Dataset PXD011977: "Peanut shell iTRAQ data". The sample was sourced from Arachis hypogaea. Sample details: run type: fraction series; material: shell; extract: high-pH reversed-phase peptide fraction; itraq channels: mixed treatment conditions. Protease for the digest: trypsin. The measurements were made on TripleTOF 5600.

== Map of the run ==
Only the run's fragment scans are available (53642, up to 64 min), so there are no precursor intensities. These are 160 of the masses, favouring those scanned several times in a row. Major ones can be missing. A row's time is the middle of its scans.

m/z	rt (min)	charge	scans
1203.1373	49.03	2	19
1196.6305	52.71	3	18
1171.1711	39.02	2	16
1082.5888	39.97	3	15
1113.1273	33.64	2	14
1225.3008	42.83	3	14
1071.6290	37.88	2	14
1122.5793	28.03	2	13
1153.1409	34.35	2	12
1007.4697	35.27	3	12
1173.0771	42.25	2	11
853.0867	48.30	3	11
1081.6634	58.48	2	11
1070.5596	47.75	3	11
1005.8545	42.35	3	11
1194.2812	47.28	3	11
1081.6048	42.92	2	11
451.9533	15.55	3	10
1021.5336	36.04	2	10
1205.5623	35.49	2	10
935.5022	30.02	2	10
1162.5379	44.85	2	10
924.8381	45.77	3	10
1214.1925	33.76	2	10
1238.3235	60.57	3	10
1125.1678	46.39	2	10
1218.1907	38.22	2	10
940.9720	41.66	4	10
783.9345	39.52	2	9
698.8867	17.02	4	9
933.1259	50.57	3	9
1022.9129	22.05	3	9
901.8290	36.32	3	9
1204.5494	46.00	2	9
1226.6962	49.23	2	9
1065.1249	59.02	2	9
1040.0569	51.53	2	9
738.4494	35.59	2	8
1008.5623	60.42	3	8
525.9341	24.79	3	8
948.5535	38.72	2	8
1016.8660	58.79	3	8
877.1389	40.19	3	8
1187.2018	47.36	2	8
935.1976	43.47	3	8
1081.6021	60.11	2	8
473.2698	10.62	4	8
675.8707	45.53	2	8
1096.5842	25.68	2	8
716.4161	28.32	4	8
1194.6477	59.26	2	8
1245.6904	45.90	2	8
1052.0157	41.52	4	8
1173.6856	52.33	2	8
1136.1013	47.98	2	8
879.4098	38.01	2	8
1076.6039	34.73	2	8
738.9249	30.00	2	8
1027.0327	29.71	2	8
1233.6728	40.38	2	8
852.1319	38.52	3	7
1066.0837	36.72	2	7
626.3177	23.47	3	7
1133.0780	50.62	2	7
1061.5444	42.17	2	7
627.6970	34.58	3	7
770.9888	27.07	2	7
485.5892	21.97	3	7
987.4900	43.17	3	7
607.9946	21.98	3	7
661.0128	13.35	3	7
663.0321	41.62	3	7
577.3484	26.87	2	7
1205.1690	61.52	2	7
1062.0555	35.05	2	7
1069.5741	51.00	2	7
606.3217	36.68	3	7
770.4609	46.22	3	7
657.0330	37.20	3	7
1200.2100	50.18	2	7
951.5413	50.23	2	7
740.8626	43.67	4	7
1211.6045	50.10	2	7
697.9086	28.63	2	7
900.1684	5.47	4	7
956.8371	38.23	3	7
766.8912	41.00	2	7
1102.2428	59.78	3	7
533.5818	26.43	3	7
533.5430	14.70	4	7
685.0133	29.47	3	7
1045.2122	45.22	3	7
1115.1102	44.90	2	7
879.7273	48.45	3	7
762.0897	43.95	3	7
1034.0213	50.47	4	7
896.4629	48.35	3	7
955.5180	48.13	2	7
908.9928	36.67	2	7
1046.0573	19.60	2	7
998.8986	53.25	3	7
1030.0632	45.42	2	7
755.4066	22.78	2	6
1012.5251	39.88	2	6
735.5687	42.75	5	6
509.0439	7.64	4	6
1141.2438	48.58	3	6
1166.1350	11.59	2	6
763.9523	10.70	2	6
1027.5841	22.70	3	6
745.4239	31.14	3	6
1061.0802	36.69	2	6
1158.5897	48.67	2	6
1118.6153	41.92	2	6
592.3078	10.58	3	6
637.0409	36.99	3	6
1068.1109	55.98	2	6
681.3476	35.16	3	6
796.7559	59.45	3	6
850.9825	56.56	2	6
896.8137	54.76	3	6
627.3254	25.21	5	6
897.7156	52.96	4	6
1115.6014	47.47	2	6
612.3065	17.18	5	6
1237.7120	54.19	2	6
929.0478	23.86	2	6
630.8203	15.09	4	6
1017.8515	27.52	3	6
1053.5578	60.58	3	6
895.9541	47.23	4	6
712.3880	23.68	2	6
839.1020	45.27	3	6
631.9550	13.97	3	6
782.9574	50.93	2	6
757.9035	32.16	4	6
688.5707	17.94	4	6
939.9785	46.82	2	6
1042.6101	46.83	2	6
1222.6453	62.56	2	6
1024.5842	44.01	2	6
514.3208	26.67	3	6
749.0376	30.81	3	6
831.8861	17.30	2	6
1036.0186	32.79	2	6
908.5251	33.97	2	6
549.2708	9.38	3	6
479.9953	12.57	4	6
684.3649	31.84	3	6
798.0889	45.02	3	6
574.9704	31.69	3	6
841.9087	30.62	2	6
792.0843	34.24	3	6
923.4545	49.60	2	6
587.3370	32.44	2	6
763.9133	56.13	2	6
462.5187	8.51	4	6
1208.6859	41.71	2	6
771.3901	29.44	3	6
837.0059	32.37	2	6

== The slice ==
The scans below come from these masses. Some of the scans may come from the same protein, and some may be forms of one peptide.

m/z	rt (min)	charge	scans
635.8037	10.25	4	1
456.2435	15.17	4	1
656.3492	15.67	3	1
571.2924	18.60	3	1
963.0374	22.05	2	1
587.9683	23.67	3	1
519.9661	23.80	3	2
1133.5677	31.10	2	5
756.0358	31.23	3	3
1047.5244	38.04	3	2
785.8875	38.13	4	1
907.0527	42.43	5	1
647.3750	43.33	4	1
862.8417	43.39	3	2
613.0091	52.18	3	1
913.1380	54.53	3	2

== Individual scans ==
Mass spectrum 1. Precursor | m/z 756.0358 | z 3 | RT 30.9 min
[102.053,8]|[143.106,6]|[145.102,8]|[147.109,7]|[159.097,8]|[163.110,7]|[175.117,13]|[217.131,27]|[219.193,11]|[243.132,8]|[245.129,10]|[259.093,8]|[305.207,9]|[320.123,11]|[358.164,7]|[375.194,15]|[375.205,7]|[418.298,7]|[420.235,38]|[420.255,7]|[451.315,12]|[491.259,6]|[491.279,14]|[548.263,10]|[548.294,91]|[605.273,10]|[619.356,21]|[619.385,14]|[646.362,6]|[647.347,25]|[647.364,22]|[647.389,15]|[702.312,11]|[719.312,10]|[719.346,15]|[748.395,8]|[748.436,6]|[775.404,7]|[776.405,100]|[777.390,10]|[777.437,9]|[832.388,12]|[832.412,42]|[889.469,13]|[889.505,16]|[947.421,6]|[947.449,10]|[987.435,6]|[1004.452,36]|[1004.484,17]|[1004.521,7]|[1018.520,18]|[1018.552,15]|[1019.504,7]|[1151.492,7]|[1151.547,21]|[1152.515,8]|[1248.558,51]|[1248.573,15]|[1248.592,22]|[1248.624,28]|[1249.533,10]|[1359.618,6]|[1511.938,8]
Top candidate: (+304.21)-DAGVEIEPFGDLNTEAER (0.99)
Ion assignments:
| m/z | ion |
|---|---|
| 102.053 | E immonium |
| 175.117 | y1 |
| 217.131 | internal-PF-CO |
| 243.132 | internal-EI |
| 245.129 | internal-PF |
| 320.123 | internal-FGD |
| 375.194 | y3 |
| 420.235 | b1 |
| 491.279 | b2 |
| 548.294 | b3 |
| 647.364 | b4 |
| 702.312 | y6-NH3 |
| 719.346 | y6 |
| 776.405 | b5 |
| 832.412 | y7 |
| 889.505 | b6 |
| 947.449 | y8 |
| 987.435 | y9-NH3 |
| 1004.452 | y9 |
| 1018.520 | b7 |
| 1151.547 | y10 |
| 1248.592 | y11 |
| 1359.618 | y12-H2O |

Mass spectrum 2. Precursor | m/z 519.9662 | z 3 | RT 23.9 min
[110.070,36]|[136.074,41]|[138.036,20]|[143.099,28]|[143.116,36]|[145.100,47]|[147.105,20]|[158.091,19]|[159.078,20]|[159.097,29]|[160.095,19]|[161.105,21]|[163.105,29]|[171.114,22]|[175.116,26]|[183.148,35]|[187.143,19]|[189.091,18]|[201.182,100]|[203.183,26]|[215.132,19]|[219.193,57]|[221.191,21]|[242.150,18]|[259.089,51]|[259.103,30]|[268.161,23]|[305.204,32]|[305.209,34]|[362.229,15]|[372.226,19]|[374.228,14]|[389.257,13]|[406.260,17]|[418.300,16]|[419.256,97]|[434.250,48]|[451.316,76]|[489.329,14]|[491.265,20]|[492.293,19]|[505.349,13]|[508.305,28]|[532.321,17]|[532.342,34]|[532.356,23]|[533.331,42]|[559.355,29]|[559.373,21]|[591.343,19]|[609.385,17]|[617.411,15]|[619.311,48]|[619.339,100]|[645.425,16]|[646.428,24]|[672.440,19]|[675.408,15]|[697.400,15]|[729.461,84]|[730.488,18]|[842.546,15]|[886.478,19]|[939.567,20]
Top candidate: (+304.21)-EGQPLGIAVTLR (0.99)
Ion assignments:
| m/z | ion |
|---|---|
| 158.091 | y1-NH3 |
| 175.116 | y1 |
| 242.150 | internal-GIA |
| 372.226 | y3-NH3 |
| 389.257 | y3 |
| 406.260 | a1 |
| 434.250 | b1 |
| 559.355 | y5 |
| 591.343 | a3 |
| 619.339 | b3 |
| 672.440 | y6 |
| 729.461 | y7 |
| 842.546 | y8 |
| 886.478 | b6 |

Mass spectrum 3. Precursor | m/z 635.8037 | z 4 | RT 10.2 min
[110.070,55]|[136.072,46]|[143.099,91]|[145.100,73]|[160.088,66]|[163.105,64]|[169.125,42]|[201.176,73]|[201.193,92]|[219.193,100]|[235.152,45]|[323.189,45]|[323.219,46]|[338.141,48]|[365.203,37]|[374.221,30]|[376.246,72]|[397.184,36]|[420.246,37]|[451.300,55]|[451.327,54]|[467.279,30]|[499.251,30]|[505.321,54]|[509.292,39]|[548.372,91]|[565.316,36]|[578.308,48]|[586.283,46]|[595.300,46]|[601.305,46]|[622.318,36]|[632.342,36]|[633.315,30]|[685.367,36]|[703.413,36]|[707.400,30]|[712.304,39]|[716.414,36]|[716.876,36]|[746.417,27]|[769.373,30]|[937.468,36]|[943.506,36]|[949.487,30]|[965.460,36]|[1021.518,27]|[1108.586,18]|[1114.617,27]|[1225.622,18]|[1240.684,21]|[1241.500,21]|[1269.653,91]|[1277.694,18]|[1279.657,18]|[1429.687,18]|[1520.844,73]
Top candidate: not identified

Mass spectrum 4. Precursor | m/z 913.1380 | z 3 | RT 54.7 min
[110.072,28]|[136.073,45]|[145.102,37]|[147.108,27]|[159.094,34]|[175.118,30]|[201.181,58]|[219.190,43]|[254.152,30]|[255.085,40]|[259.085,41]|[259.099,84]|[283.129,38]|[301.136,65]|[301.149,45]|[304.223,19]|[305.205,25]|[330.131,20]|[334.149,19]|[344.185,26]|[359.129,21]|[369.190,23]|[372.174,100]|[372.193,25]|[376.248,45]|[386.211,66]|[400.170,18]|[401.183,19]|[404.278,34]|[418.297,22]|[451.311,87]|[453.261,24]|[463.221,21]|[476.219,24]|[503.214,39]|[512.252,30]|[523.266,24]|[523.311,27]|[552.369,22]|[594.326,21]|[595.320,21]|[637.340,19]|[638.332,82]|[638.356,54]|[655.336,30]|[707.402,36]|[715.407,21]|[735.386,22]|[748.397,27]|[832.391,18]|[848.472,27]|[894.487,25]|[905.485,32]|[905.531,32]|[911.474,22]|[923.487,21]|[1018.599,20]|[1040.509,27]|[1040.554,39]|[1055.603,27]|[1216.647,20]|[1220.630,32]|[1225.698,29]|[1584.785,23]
Top candidate: (+304.21)-AFDPLGISDYNSIFWIAHPGGR (0.99)
Ion assignments:
| m/z | ion |
|---|---|
| 110.072 | H immonium |
| 136.073 | Y immonium |
| 159.094 | W immonium |
| 175.118 | y1 |
| 369.190 | y4-NH3 |
| 376.248 | b1 |
| 386.211 | y4 |
| 512.252 | y9-NH3^2 |
| 523.266 | y5 |
| 523.311 | b2 |
| 638.356 | b3 |
| 707.402 | y7 |
| 735.386 | b4 |
| 848.472 | b5 |
| 905.485 | b6 |
| 1018.599 | b7 |
| 1040.554 | y9 |
| 1220.630 | b9 |
| 1584.785 | b12 |

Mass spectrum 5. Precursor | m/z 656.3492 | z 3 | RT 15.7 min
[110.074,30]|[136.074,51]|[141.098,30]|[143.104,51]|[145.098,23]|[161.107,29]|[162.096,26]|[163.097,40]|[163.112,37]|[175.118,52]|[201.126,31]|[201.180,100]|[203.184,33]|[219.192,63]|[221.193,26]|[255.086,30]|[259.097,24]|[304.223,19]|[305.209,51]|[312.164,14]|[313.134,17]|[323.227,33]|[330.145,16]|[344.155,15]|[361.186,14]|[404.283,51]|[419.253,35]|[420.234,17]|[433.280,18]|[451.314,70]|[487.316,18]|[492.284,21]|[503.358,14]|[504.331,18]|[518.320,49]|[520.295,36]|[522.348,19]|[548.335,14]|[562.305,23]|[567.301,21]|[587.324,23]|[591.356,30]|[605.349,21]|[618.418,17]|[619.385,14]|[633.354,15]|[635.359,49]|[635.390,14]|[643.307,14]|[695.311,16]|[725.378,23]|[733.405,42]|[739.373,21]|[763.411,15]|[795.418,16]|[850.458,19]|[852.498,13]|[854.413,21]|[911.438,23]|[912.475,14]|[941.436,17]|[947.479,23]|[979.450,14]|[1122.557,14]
Top candidate: (+304.21)-VNSQLSSPSQPYSLR (0.99)
Ion assignments:
| m/z | ion |
|---|---|
| 136.074 | Y immonium |
| 175.118 | y1 |
| 404.283 | b1 |
| 518.320 | b2 |
| 520.295 | y4-H2O |
| 605.349 | b3 |
| 635.359 | y5 |
| 725.378 | y13^2 |
| 733.405 | b4 |
| 763.411 | y6 |
| 850.458 | y7 |
| 947.479 | y8 |

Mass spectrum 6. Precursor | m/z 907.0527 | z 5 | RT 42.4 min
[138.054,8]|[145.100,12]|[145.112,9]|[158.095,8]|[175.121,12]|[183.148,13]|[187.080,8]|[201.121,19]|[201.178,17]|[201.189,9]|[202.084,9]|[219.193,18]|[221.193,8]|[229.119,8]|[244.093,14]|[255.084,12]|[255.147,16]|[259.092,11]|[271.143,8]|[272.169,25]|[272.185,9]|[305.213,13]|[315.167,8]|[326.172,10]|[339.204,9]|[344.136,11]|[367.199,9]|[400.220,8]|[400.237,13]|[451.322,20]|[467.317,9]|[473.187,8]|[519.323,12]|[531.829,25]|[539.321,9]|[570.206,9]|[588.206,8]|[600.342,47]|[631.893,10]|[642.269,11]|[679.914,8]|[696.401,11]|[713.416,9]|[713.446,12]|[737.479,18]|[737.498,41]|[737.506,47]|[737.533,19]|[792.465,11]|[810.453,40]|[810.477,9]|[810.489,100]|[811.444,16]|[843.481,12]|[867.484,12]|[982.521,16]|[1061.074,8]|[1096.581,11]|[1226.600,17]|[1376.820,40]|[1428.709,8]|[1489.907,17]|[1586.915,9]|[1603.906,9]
Top candidate: (+304.21)-K(+304.21)PVEISNLNEESGDAVEDLDDVAEQDEGDPISLQPR (0.90)
Ion assignments:
| m/z | ion |
|---|---|
| 158.095 | y1-NH3 |
| 175.121 | y1 |
| 201.121 | internal-IS |
| 244.093 | internal-NE |
| 255.147 | y2-NH3 |
| 259.092 | internal-EE |
| 272.169 | y2 |
| 400.237 | y3 |
| 467.317 | b3^2 |
| 473.187 | internal-EDLD |
| 531.829 | b4^2 |
| 600.342 | y5 |
| 631.893 | b6^2 |
| 679.914 | b7-H2O^2 |
| 696.401 | y6-NH3 |
| 713.416 | y6 |
| 737.506 | b1 |
| 792.465 | y7-H2O |
| 810.489 | y7 |
| 982.521 | y9 |
| 1061.074 | b14^2 |
| 1096.581 | b15^2 |
| 1226.600 | y11 |
| 1376.820 | b7 |
| 1489.907 | b8 |
| 1586.915 | b9-NH3 |

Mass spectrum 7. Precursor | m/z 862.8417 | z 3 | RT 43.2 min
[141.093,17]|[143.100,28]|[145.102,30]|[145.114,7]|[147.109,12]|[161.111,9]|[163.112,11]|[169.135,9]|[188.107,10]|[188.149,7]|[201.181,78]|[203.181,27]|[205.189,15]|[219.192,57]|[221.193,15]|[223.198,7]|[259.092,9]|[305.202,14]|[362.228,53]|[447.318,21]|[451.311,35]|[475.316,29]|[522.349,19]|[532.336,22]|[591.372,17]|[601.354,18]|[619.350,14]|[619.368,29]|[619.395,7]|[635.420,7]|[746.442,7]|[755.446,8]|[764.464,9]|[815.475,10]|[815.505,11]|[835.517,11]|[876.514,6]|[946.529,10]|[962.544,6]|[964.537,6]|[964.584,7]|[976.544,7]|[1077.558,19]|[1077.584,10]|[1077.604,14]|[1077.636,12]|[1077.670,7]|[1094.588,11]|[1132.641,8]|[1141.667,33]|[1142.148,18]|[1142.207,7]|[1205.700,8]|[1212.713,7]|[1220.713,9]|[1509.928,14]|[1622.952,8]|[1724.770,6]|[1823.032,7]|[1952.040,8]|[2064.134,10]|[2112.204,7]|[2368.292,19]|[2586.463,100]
Top candidate: (+304.21)-GLGSPVFDK(+304.21)LEAELAK(+304.21) (0.90) or (+304.21)-GIGSPVFDK(+304.21)LEAELAK(+304.21) (0.10)
The I/L forms fit the peaks equally well.
Ion assignments, taking the likeliest candidate:
| m/z | ion |
|---|---|
| 362.228 | b1 |
| 447.318 | a2 |
| 451.311 | y1 |
| 475.316 | b2 |
| 522.349 | y2 |
| 532.336 | b3 |
| 591.372 | a4 |
| 601.354 | b4-H2O |
| 619.368 | b4 |
| 746.442 | b9-H2O^2 |
| 755.446 | b9^2 |
| 764.464 | y4 |
| 815.505 | b6 |
| 835.517 | y5 |
| 876.514 | b11^2 |
| 946.529 | y6-H2O |
| 962.544 | b7 |
| 964.537 | y6 |
| 976.544 | b13^2 |
| 1077.584 | b8 |
| 1077.636 | y7 |
| 1509.928 | y8 |
| 1622.952 | b10 |
| 1823.032 | b12 |
| 2112.204 | y14 |

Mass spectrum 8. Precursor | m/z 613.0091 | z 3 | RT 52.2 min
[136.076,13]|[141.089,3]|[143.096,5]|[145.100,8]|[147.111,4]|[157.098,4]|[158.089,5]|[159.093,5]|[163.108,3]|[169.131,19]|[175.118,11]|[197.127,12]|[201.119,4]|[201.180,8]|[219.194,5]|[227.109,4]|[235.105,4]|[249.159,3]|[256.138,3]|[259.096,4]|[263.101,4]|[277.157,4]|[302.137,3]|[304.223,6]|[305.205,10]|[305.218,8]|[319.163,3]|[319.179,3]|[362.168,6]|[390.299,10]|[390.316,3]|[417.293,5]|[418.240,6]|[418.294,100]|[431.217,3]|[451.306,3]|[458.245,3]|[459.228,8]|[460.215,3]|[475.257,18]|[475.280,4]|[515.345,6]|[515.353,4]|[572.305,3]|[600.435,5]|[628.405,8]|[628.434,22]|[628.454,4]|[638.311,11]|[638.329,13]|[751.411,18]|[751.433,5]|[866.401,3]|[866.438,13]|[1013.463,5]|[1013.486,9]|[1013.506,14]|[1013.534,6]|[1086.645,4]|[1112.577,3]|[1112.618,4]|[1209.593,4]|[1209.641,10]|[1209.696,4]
Top candidate: (+304.21)-IPIPVFDLYGVGSR (0.99)
Ion assignments:
| m/z | ion |
|---|---|
| 136.076 | Y immonium |
| 157.098 | internal-GV |
| 158.089 | y1-NH3 |
| 175.118 | y1 |
| 197.127 | internal-PV |
| 249.159 | internal-LY-CO |
| 263.101 | internal-FD |
| 277.157 | internal-LY |
| 319.179 | y3 |
| 362.168 | internal-VFD |
| 390.299 | a1 |
| 418.240 | y4 |
| 418.294 | b1 |
| 459.228 | internal-PVFD |
| 475.257 | y5 |
| 515.353 | b2 |
| 572.305 | internal-PVFDL |
| 600.435 | a3 |
| 628.434 | b3 |
| 638.329 | y6 |
| 751.411 | y7 |
| 866.438 | y8 |
| 1013.506 | y9 |
| 1086.645 | b7 |
| 1112.577 | y10 |
| 1209.641 | y11 |

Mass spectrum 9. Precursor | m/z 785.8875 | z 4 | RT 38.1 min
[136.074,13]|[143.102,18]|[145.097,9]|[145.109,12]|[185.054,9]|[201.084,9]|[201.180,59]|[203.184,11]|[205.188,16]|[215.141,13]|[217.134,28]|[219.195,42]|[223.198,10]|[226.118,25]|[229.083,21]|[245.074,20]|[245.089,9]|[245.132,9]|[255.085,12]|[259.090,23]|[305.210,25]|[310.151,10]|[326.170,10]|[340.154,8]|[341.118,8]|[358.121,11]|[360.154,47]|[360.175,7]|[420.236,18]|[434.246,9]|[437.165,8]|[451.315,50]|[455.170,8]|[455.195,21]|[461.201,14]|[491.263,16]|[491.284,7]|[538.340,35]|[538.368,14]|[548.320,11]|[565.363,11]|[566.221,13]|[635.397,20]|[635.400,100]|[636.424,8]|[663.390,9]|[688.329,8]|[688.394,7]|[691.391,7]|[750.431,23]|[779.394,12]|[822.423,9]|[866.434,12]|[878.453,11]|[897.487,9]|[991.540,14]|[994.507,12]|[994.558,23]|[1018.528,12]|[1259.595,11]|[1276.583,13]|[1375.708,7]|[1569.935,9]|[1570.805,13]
Top candidate: (+42.01)-ADEPQNDMK(+304.21)EEVAEITPFDPSK(+304.21) (0.90)
Ion assignments:
| m/z | ion |
|---|---|
| 201.084 | a2 |
| 229.083 | b2 |
| 305.210 | whole tag |
| 358.121 | b3 |
| 360.154 | internal-PFD |
| 437.165 | b4-H2O |
| 451.315 | y1 |
| 455.170 | b4 |
| 461.201 | internal-TPFD |
| 538.340 | y2 |
| 566.221 | b5-NH3 |
| 635.400 | y3 |
| 688.329 | b9^2 |
| 691.391 | internal-K(+304.21)EE |
| 750.431 | y4 |
| 822.423 | internal-MK(+304.21)EE |
| 897.487 | y5 |
| 994.558 | y6 |
| 1018.528 | internal-PQNDMK(+304.21) |

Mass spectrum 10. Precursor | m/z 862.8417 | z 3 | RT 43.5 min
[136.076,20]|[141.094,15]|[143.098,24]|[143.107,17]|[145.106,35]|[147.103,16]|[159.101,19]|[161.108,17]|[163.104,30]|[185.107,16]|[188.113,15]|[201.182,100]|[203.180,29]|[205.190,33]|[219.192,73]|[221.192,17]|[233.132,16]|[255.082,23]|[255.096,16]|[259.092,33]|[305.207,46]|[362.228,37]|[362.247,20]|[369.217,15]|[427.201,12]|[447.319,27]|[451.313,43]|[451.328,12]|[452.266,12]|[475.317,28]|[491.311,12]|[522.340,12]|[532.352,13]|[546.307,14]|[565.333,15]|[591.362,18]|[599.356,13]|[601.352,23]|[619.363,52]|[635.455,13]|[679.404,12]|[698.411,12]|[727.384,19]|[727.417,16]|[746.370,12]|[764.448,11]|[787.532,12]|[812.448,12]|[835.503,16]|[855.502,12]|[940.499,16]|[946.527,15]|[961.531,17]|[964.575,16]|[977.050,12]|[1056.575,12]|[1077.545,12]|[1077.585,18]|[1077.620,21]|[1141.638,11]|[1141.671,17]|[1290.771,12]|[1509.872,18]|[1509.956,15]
Same precursor as scan 7 and at about the same time. Recurring here: scan 7's b2, b4, b8, y1, y2, y5, y7 and y8.
Top candidate: (+304.21)-GLGSPVFDK(+304.21)LEAELAK(+304.21) (0.90) or (+304.21)-GIGSPVFDK(+304.21)LEAELAK(+304.21) (0.10)
The I/L forms fit the peaks equally well.
Ion assignments, taking the likeliest candidate:
| m/z | ion |
|---|---|
| 305.207 | whole tag |
| 362.228 | b1 |
| 447.319 | a2 |
| 451.313 | y1 |
| 475.317 | b2 |
| 522.340 | y2 |
| 601.352 | b4-H2O |
| 619.363 | b4 |
| 698.411 | b5-H2O |
| 835.503 | y5 |
| 946.527 | y6-H2O |
| 964.575 | y6 |
| 1077.585 | b8 |
| 1077.620 | y7 |
| 1509.872 | b9 |
| 1509.956 | y8 |

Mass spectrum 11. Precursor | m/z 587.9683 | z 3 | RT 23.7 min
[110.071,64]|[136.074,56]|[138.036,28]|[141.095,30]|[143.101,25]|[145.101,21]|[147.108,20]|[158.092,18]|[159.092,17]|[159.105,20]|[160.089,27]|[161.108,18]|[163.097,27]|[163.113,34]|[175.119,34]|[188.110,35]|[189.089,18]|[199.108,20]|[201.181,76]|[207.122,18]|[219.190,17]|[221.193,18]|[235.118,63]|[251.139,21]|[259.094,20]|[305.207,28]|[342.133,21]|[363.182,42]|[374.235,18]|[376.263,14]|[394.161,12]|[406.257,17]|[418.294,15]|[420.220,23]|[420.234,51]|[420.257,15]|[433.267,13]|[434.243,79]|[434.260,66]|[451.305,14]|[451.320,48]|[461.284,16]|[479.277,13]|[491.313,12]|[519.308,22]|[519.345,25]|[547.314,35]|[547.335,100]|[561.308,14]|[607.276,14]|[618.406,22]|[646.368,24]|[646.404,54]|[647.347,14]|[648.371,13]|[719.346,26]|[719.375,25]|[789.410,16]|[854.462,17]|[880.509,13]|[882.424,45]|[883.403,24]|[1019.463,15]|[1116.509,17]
Top candidate: (+304.21)-ELVPHYLQDMGR (0.99)
Ion assignments:
| m/z | ion |
|---|---|
| 110.071 | H immonium |
| 136.074 | Y immonium |
| 158.092 | y1-NH3 |
| 175.119 | y1 |
| 363.182 | y3 |
| 406.257 | a1 |
| 434.260 | b1 |
| 519.345 | a2 |
| 547.335 | b2 |
| 618.406 | a3 |
| 646.404 | b3 |
| 719.346 | y6 |
| 880.509 | b5 |
| 882.424 | y7 |
| 1019.463 | y8 |
| 1116.509 | y9 |

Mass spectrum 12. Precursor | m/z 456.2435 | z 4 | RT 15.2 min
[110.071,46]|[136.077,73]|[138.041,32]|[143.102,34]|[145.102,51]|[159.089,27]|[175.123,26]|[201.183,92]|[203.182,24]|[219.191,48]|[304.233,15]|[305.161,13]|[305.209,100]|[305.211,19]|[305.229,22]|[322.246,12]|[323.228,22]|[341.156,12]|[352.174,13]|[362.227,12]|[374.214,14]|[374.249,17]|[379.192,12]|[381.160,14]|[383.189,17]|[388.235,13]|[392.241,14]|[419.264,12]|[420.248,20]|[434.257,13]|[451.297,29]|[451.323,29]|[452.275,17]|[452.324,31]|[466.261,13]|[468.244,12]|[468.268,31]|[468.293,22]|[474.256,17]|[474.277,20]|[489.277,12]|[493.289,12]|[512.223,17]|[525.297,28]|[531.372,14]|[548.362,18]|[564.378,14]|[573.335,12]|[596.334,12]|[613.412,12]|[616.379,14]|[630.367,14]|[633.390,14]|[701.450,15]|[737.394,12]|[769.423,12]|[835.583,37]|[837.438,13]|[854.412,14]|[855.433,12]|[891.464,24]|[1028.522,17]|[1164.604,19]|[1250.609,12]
Top candidate: (+304.21)-YGAPTHGGFGVGLER (0.99)
Ion assignments:
| m/z | ion |
|---|---|
| 110.071 | H immonium |
| 136.077 | Y immonium |
| 305.211 | whole tag |
| 468.268 | b1 |
| 525.297 | b2 |
| 573.335 | y5 |
| 596.334 | b3 |
| 630.367 | y6 |
| 891.464 | y9 |
| 1028.522 | y10 |

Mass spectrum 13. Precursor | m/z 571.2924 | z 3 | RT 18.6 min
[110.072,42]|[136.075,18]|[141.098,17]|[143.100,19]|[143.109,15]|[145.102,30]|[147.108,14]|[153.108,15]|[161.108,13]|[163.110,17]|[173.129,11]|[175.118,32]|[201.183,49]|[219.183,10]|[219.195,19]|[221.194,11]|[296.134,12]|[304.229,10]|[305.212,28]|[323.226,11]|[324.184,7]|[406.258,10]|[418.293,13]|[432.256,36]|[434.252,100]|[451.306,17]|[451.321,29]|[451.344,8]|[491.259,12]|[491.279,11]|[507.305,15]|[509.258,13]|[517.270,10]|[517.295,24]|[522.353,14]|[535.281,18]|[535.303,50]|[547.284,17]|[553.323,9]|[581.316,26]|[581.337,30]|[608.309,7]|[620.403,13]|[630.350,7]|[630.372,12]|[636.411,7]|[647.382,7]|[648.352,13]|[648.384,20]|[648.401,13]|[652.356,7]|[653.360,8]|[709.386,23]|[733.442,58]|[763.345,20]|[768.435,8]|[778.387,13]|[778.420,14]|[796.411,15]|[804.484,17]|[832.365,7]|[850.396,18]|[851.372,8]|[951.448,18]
Top candidate: (+304.21)-ETILTSSEDGSLR (0.99)
Ion assignments:
| m/z | ion |
|---|---|
| 175.118 | y1 |
| 305.212 | whole tag |
| 406.258 | a1 |
| 432.256 | y4 |
| 434.252 | b1 |
| 507.305 | a2 |
| 517.295 | b2-H2O |
| 535.303 | b2 |
| 547.284 | y5 |
| 620.403 | a3 |
| 630.372 | b3-H2O |
| 648.384 | b3 |
| 763.345 | y7 |
| 832.365 | y8-H2O |
| 850.396 | y8 |
| 951.448 | y9 |
Probable second peptide in the scan: (+304.21)-EFAGSFVNVSHAPNAK(+304.21)/4 at m/z 571.55, with y2 522.353, b3 652.356, b4 709.386, b5 796.411, y5 804.484

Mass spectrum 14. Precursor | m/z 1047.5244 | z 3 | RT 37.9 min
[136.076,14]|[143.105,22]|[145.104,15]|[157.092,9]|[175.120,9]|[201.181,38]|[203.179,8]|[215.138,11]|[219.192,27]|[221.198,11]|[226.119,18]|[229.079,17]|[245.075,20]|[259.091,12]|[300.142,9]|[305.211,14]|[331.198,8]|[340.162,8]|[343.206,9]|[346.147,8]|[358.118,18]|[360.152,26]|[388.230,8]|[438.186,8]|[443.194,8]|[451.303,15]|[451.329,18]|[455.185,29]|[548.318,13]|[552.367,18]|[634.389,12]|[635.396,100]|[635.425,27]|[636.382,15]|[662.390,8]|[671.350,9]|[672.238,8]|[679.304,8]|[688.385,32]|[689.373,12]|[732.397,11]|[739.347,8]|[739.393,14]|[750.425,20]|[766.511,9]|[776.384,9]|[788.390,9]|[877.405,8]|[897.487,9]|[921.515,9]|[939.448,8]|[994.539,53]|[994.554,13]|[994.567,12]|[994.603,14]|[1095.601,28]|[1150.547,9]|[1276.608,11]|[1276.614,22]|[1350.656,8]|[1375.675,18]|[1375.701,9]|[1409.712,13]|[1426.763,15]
Same neutral mass as scan 9, at another charge and at about the same time. The peaks in common include that scan's b2, b3, y3, y4, y5 and y6.
Top candidate: (+42.01)-ADEPQNDMK(+304.21)EEVAEITPFDPSK(+304.21) (0.90)
Ion assignments:
| m/z | ion |
|---|---|
| 229.079 | b2 |
| 305.211 | whole tag |
| 358.118 | b3 |
| 360.152 | internal-PFD |
| 455.185 | b4 |
| 635.396 | y3 |
| 679.304 | b9-H2O^2 |
| 750.425 | y4 |
| 897.487 | y5 |
| 994.554 | y6 |
| 1095.601 | y7 |

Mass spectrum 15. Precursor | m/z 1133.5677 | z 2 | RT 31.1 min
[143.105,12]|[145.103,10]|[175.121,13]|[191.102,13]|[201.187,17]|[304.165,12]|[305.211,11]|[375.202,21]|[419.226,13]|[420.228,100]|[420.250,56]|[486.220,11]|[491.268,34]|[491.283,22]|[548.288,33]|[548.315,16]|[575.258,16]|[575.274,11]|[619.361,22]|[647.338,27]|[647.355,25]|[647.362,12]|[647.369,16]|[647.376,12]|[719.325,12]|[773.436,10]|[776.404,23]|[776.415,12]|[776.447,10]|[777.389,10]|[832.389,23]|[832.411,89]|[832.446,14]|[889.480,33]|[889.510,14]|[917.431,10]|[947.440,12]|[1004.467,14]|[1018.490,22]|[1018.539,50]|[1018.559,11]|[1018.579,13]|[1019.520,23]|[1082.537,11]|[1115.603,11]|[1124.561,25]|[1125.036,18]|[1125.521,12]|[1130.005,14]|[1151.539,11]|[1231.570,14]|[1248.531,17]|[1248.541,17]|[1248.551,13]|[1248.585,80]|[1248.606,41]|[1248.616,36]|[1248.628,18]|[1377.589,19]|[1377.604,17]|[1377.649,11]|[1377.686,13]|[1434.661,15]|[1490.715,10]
Same neutral mass as scan 1, in a different charge state and at about the same time. Shared peaks include scan 1's b7, y1, y3, y7, y8, y9, y10 and y11.
Top candidate: (+304.21)-DAGVEIEPFGDLNTEAER (0.99)
Ion assignments:
| m/z | ion |
|---|---|
| 175.121 | y1 |
| 304.165 | y2 |
| 305.211 | whole tag |
| 375.202 | y3 |
| 491.283 | b2 |
| 548.288 | b3 |
| 647.369 | b4 |
| 719.325 | y6 |
| 776.404 | b5 |
| 832.411 | y7 |
| 889.480 | b6 |
| 947.440 | y8 |
| 1004.467 | y9 |
| 1018.539 | b7 |
| 1115.603 | b8 |
| 1124.561 | p-H2O^2 |
| 1125.036 | p-NH3^2 |
| 1151.539 | y10 |
| 1231.570 | y11-NH3 |
| 1248.585 | y11 |
| 1377.649 | y12 |
| 1490.715 | y13 |

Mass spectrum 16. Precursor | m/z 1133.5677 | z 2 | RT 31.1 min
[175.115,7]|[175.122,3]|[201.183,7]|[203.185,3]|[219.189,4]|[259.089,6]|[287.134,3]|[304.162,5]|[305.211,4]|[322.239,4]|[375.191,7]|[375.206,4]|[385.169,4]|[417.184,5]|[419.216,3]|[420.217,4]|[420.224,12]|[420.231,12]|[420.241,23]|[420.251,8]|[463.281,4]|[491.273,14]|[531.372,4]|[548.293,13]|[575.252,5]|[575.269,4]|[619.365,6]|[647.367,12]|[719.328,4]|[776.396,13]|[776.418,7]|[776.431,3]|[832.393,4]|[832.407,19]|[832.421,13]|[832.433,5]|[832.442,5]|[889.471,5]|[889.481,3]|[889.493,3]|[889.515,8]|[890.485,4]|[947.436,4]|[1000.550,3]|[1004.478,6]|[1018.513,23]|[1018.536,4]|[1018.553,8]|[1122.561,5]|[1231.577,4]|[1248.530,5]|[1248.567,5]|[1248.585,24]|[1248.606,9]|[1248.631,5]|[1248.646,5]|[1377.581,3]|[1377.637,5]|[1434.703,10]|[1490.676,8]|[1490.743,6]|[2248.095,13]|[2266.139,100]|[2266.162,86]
Same precursor as scan 15 and at about the same time. Shared peaks include that scan's y2, y3, y6, y7, y8, y9, y11 and y12.
Top candidate: (+304.21)-DAGVEIEPFGDLNTEAER (0.99)
Ion assignments:
| m/z | ion |
|---|---|
| 175.122 | y1 |
| 287.134 | y2-NH3 |
| 304.162 | y2 |
| 305.211 | whole tag |
| 375.206 | y3 |
| 420.241 | b1 |
| 463.281 | a2 |
| 491.273 | b2 |
| 548.293 | b3 |
| 647.367 | b4 |
| 719.328 | y6 |
| 776.418 | b5 |
| 832.421 | y7 |
| 889.493 | b6 |
| 947.436 | y8 |
| 1004.478 | y9 |
| 1018.536 | b7 |
| 1231.577 | y11-NH3 |
| 1248.585 | y11 |
| 1377.637 | y12 |
| 1434.703 | b11 |

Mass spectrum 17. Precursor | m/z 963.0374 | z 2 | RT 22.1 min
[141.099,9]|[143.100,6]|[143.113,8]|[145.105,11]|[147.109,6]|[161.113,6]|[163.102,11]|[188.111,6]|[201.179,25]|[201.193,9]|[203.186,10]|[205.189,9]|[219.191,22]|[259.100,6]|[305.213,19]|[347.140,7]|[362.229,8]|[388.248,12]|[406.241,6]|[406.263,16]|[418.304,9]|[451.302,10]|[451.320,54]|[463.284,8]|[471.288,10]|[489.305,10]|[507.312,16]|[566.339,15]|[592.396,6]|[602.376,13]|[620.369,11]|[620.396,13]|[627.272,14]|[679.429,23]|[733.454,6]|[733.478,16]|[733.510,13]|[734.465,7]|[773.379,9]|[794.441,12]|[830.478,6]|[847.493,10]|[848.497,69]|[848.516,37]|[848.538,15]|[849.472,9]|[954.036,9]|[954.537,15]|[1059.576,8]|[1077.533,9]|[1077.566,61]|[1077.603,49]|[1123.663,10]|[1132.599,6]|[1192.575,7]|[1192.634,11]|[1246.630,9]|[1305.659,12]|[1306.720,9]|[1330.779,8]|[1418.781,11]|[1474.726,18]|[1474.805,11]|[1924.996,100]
Top candidate: (+304.21)-TTIIDPADDLDK(+304.21) (0.99)
Ion assignments:
| m/z | ion |
|---|---|
| 305.213 | whole tag |
| 406.263 | b1 |
| 451.320 | y1 |
| 489.305 | b2-H2O |
| 507.312 | b2 |
| 566.339 | y2 |
| 592.396 | a3 |
| 602.376 | b3-H2O |
| 620.396 | b3 |
| 679.429 | y3 |
| 733.478 | b4 |
| 794.441 | y4 |
| 830.478 | b5-H2O |
| 848.497 | b5 |
| 954.036 | p-H2O^2 |
| 954.537 | p-NH3^2 |
| 1059.576 | y7-H2O |
| 1077.566 | y7 |
| 1246.630 | b9 |
| 1305.659 | y9 |
| 1418.781 | y10 |

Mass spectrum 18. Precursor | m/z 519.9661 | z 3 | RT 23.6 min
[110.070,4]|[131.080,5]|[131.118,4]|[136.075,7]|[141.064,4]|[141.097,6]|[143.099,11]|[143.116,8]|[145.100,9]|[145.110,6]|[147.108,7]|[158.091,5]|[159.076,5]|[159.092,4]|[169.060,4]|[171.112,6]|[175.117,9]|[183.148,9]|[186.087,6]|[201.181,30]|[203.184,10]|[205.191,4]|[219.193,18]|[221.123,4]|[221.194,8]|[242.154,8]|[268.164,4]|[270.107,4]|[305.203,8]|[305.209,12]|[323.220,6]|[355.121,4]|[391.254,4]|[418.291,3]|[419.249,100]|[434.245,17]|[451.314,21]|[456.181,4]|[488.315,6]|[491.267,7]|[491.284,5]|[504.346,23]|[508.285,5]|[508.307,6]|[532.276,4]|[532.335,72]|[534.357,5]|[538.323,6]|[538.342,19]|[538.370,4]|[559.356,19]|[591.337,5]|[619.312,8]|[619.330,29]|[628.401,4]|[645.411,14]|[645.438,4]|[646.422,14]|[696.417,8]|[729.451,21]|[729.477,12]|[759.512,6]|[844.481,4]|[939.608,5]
Same precursor as scan 2 and at about the same time. Shared peaks include that scan's b1, b3, y1, y5 and y7.
Top candidate: (+304.21)-EGQPLGIAVTLR (0.90)
Ion assignments:
| m/z | ion |
|---|---|
| 158.091 | y1-NH3 |
| 175.117 | y1 |
| 305.209 | whole tag |
| 434.245 | b1 |
| 488.315 | y4 |
| 491.284 | b2 |
| 559.356 | y5 |
| 591.337 | a3 |
| 619.330 | b3 |
| 729.451 | y7 |
| 939.608 | y9 |

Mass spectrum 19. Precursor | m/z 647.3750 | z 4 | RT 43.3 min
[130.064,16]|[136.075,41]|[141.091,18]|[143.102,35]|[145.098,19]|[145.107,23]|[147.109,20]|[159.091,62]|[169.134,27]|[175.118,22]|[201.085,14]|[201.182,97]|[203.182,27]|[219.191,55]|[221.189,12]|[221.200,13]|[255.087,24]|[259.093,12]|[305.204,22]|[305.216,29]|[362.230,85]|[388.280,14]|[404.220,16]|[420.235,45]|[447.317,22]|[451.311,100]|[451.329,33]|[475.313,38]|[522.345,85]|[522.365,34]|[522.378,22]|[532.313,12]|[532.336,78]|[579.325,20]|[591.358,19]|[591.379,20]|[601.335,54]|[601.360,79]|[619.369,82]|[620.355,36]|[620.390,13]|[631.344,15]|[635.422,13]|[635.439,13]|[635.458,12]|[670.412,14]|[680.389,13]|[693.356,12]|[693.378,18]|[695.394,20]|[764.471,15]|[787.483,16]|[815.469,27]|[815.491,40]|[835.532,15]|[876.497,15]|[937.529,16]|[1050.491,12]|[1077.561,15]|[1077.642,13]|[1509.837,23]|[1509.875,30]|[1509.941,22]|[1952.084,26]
The same neutral mass as scan 7, in a different charge state and at about the same time. Recurring here: scan 7's b4, b6, b11^2, y1, y4, y5, y7 and y8.
Top candidate: (+304.21)-GLGSPVFDK(+304.21)LEAELAK(+304.21) (0.90) or (+304.21)-GIGSPVFDK(+304.21)LEAELAK(+304.21) (0.10)
The I/L forms fit the peaks equally well.
Ion assignments, taking the likeliest candidate:
| m/z | ion |
|---|---|
| 362.230 | b1 |
| 447.317 | a2 |
| 451.311 | y1 |
| 475.313 | b2 |
| 522.365 | y2 |
| 532.336 | b3 |
| 591.358 | y10^3 |
| 601.360 | b4-H2O |
| 619.369 | b4 |
| 635.439 | y3 |
| 764.471 | y4 |
| 815.491 | b6 |
| 835.532 | y5 |
| 876.497 | b11^2 |
| 1077.642 | y7 |
| 1509.875 | b9 |
| 1509.941 | y8 |
| 1952.084 | b13 |

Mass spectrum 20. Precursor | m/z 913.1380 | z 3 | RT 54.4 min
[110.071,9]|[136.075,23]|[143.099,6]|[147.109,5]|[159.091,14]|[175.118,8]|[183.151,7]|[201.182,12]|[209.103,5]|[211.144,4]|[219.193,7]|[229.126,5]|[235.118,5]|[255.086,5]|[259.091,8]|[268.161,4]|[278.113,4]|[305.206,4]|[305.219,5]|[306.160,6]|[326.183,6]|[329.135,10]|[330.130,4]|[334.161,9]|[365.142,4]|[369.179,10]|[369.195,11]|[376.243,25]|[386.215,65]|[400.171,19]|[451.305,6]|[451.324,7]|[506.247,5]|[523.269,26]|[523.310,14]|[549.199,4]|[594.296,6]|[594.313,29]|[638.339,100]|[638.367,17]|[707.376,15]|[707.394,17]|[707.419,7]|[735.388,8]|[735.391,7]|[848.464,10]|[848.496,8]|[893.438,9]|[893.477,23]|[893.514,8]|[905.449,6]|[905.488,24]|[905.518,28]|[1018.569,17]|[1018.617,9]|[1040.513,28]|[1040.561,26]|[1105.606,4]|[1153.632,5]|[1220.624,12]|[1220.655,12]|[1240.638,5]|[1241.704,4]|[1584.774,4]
Same precursor as scan 4 and at about the same time. The peaks in common include scan 4's b4, b9, b12, y1, y4, y5, y7 and y9.
Top candidate: (+304.21)-AFDPLGISDYNSIFWIAHPGGR (0.99)
Ion assignments:
| m/z | ion |
|---|---|
| 110.071 | H immonium |
| 136.075 | Y immonium |
| 159.091 | W immonium |
| 175.118 | y1 |
| 209.103 | internal-AH |
| 211.144 | internal-PL |
| 235.118 | internal-HP |
| 278.113 | internal-YN |
| 365.142 | internal-YNS |
| 369.195 | y4-NH3 |
| 376.243 | b1 |
| 386.215 | y4 |
| 506.247 | y5-NH3 |
| 523.269 | y5 |
| 523.310 | b2 |
| 594.313 | y6 |
| 638.339 | b3 |
| 707.394 | y7 |
| 735.391 | b4 |
| 848.496 | b5 |
| 893.477 | y8 |
| 905.518 | b6 |
| 1018.569 | b7 |
| 1040.561 | y9 |
| 1105.606 | b8 |
| 1153.632 | y10 |
| 1220.655 | b9 |
| 1240.638 | y11 |
| 1584.774 | b12 |

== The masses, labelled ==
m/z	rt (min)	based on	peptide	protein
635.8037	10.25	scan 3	unlabelled	-
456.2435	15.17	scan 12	(+304.21)-YGAPTHGGFGVGLER	aspartate--tRNA ligase (A0A445CWQ9)
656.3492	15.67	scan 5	(+304.21)-VNSQLSSPSQPYSLR	Guanine nucleotide exchange factor SPIKE 1 (A0A444Z331)
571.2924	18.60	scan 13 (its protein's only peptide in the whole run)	(+304.21)-ETILTSSEDGSLR	Uncharacterized protein (A0A445CPV6) (rests on one peptide)
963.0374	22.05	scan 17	(+304.21)-TTIIDPADDLDK(+304.21)	Eukaryotic translation initiation factor 2 subunit beta (A0A445EVB2)
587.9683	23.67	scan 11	(+304.21)-ELVPHYLQDMGR	Guanine nucleotide exchange factor SPIKE 1 (A0A444Z331)
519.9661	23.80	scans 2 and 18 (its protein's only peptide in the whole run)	(+304.21)-EGQPLGIAVTLR	Large ribosomal subunit protein uL5c (A0A445DCY2) (rests on one peptide)
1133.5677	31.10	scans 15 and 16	(+304.21)-DAGVEIEPFGDLNTEAER	aspartate--tRNA ligase (A0A445CWQ9)
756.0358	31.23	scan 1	(+304.21)-DAGVEIEPFGDLNTEAER	aspartate--tRNA ligase (A0A445CWQ9)
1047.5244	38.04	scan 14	(+42.01)-ADEPQNDMK(+304.21)EEVAEITPFDPSK(+304.21)	Eukaryotic translation initiation factor 2 subunit beta (A0A445EVB2)
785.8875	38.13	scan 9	(+42.01)-ADEPQNDMK(+304.21)EEVAEITPFDPSK(+304.21)	Eukaryotic translation initiation factor 2 subunit beta (A0A445EVB2)
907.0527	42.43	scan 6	(+304.21)-K(+304.21)PVEISNLNEESGDAVEDLDDVAEQDEGDPISLQPR	Eukaryotic translation initiation factor 2 subunit beta (A0A445EVB2)
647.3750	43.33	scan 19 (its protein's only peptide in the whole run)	(+304.21)-GLGSPVFDK(+304.21)LEAELAK(+304.21)	Chorismate synthase (A0A445BCY7) (rests on one peptide)
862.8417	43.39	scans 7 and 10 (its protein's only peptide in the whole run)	(+304.21)-GLGSPVFDK(+304.21)LEAELAK(+304.21)	Chorismate synthase (A0A445BCY7) (rests on one peptide)
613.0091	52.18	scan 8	(+304.21)-IPIPVFDLYGVGSR	Nucleoside phosphorylase domain-containing protein (A0A445BSI7)
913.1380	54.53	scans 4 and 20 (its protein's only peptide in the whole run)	(+304.21)-AFDPLGISDYNSIFWIAHPGGR	Stilbene synthase 3 (P51069) (rests on one peptide)

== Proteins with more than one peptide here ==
- Scans 1, 12, 15 and 16: 2 peptides of aspartate--tRNA ligase (Ahy_A06g030553, A0A445CWQ9). These scans cover residues 402-419 and 506-520 of its 546 residues.
- Scans 5 and 11: 2 peptides of Guanine nucleotide exchange factor SPIKE 1 (Ahy_B05g076306, A0A444Z331). These scans cover residues 690-701 and 1188-1202 of its 1930 residues.
- Scans 6, 9, 14 and 17: 3 peptides of Eukaryotic translation initiation factor 2 subunit beta (Ahy_A01g004229, A0A445EVB2). These scans cover residues 2-23, 30-41 and 68-103 of its 267 residues.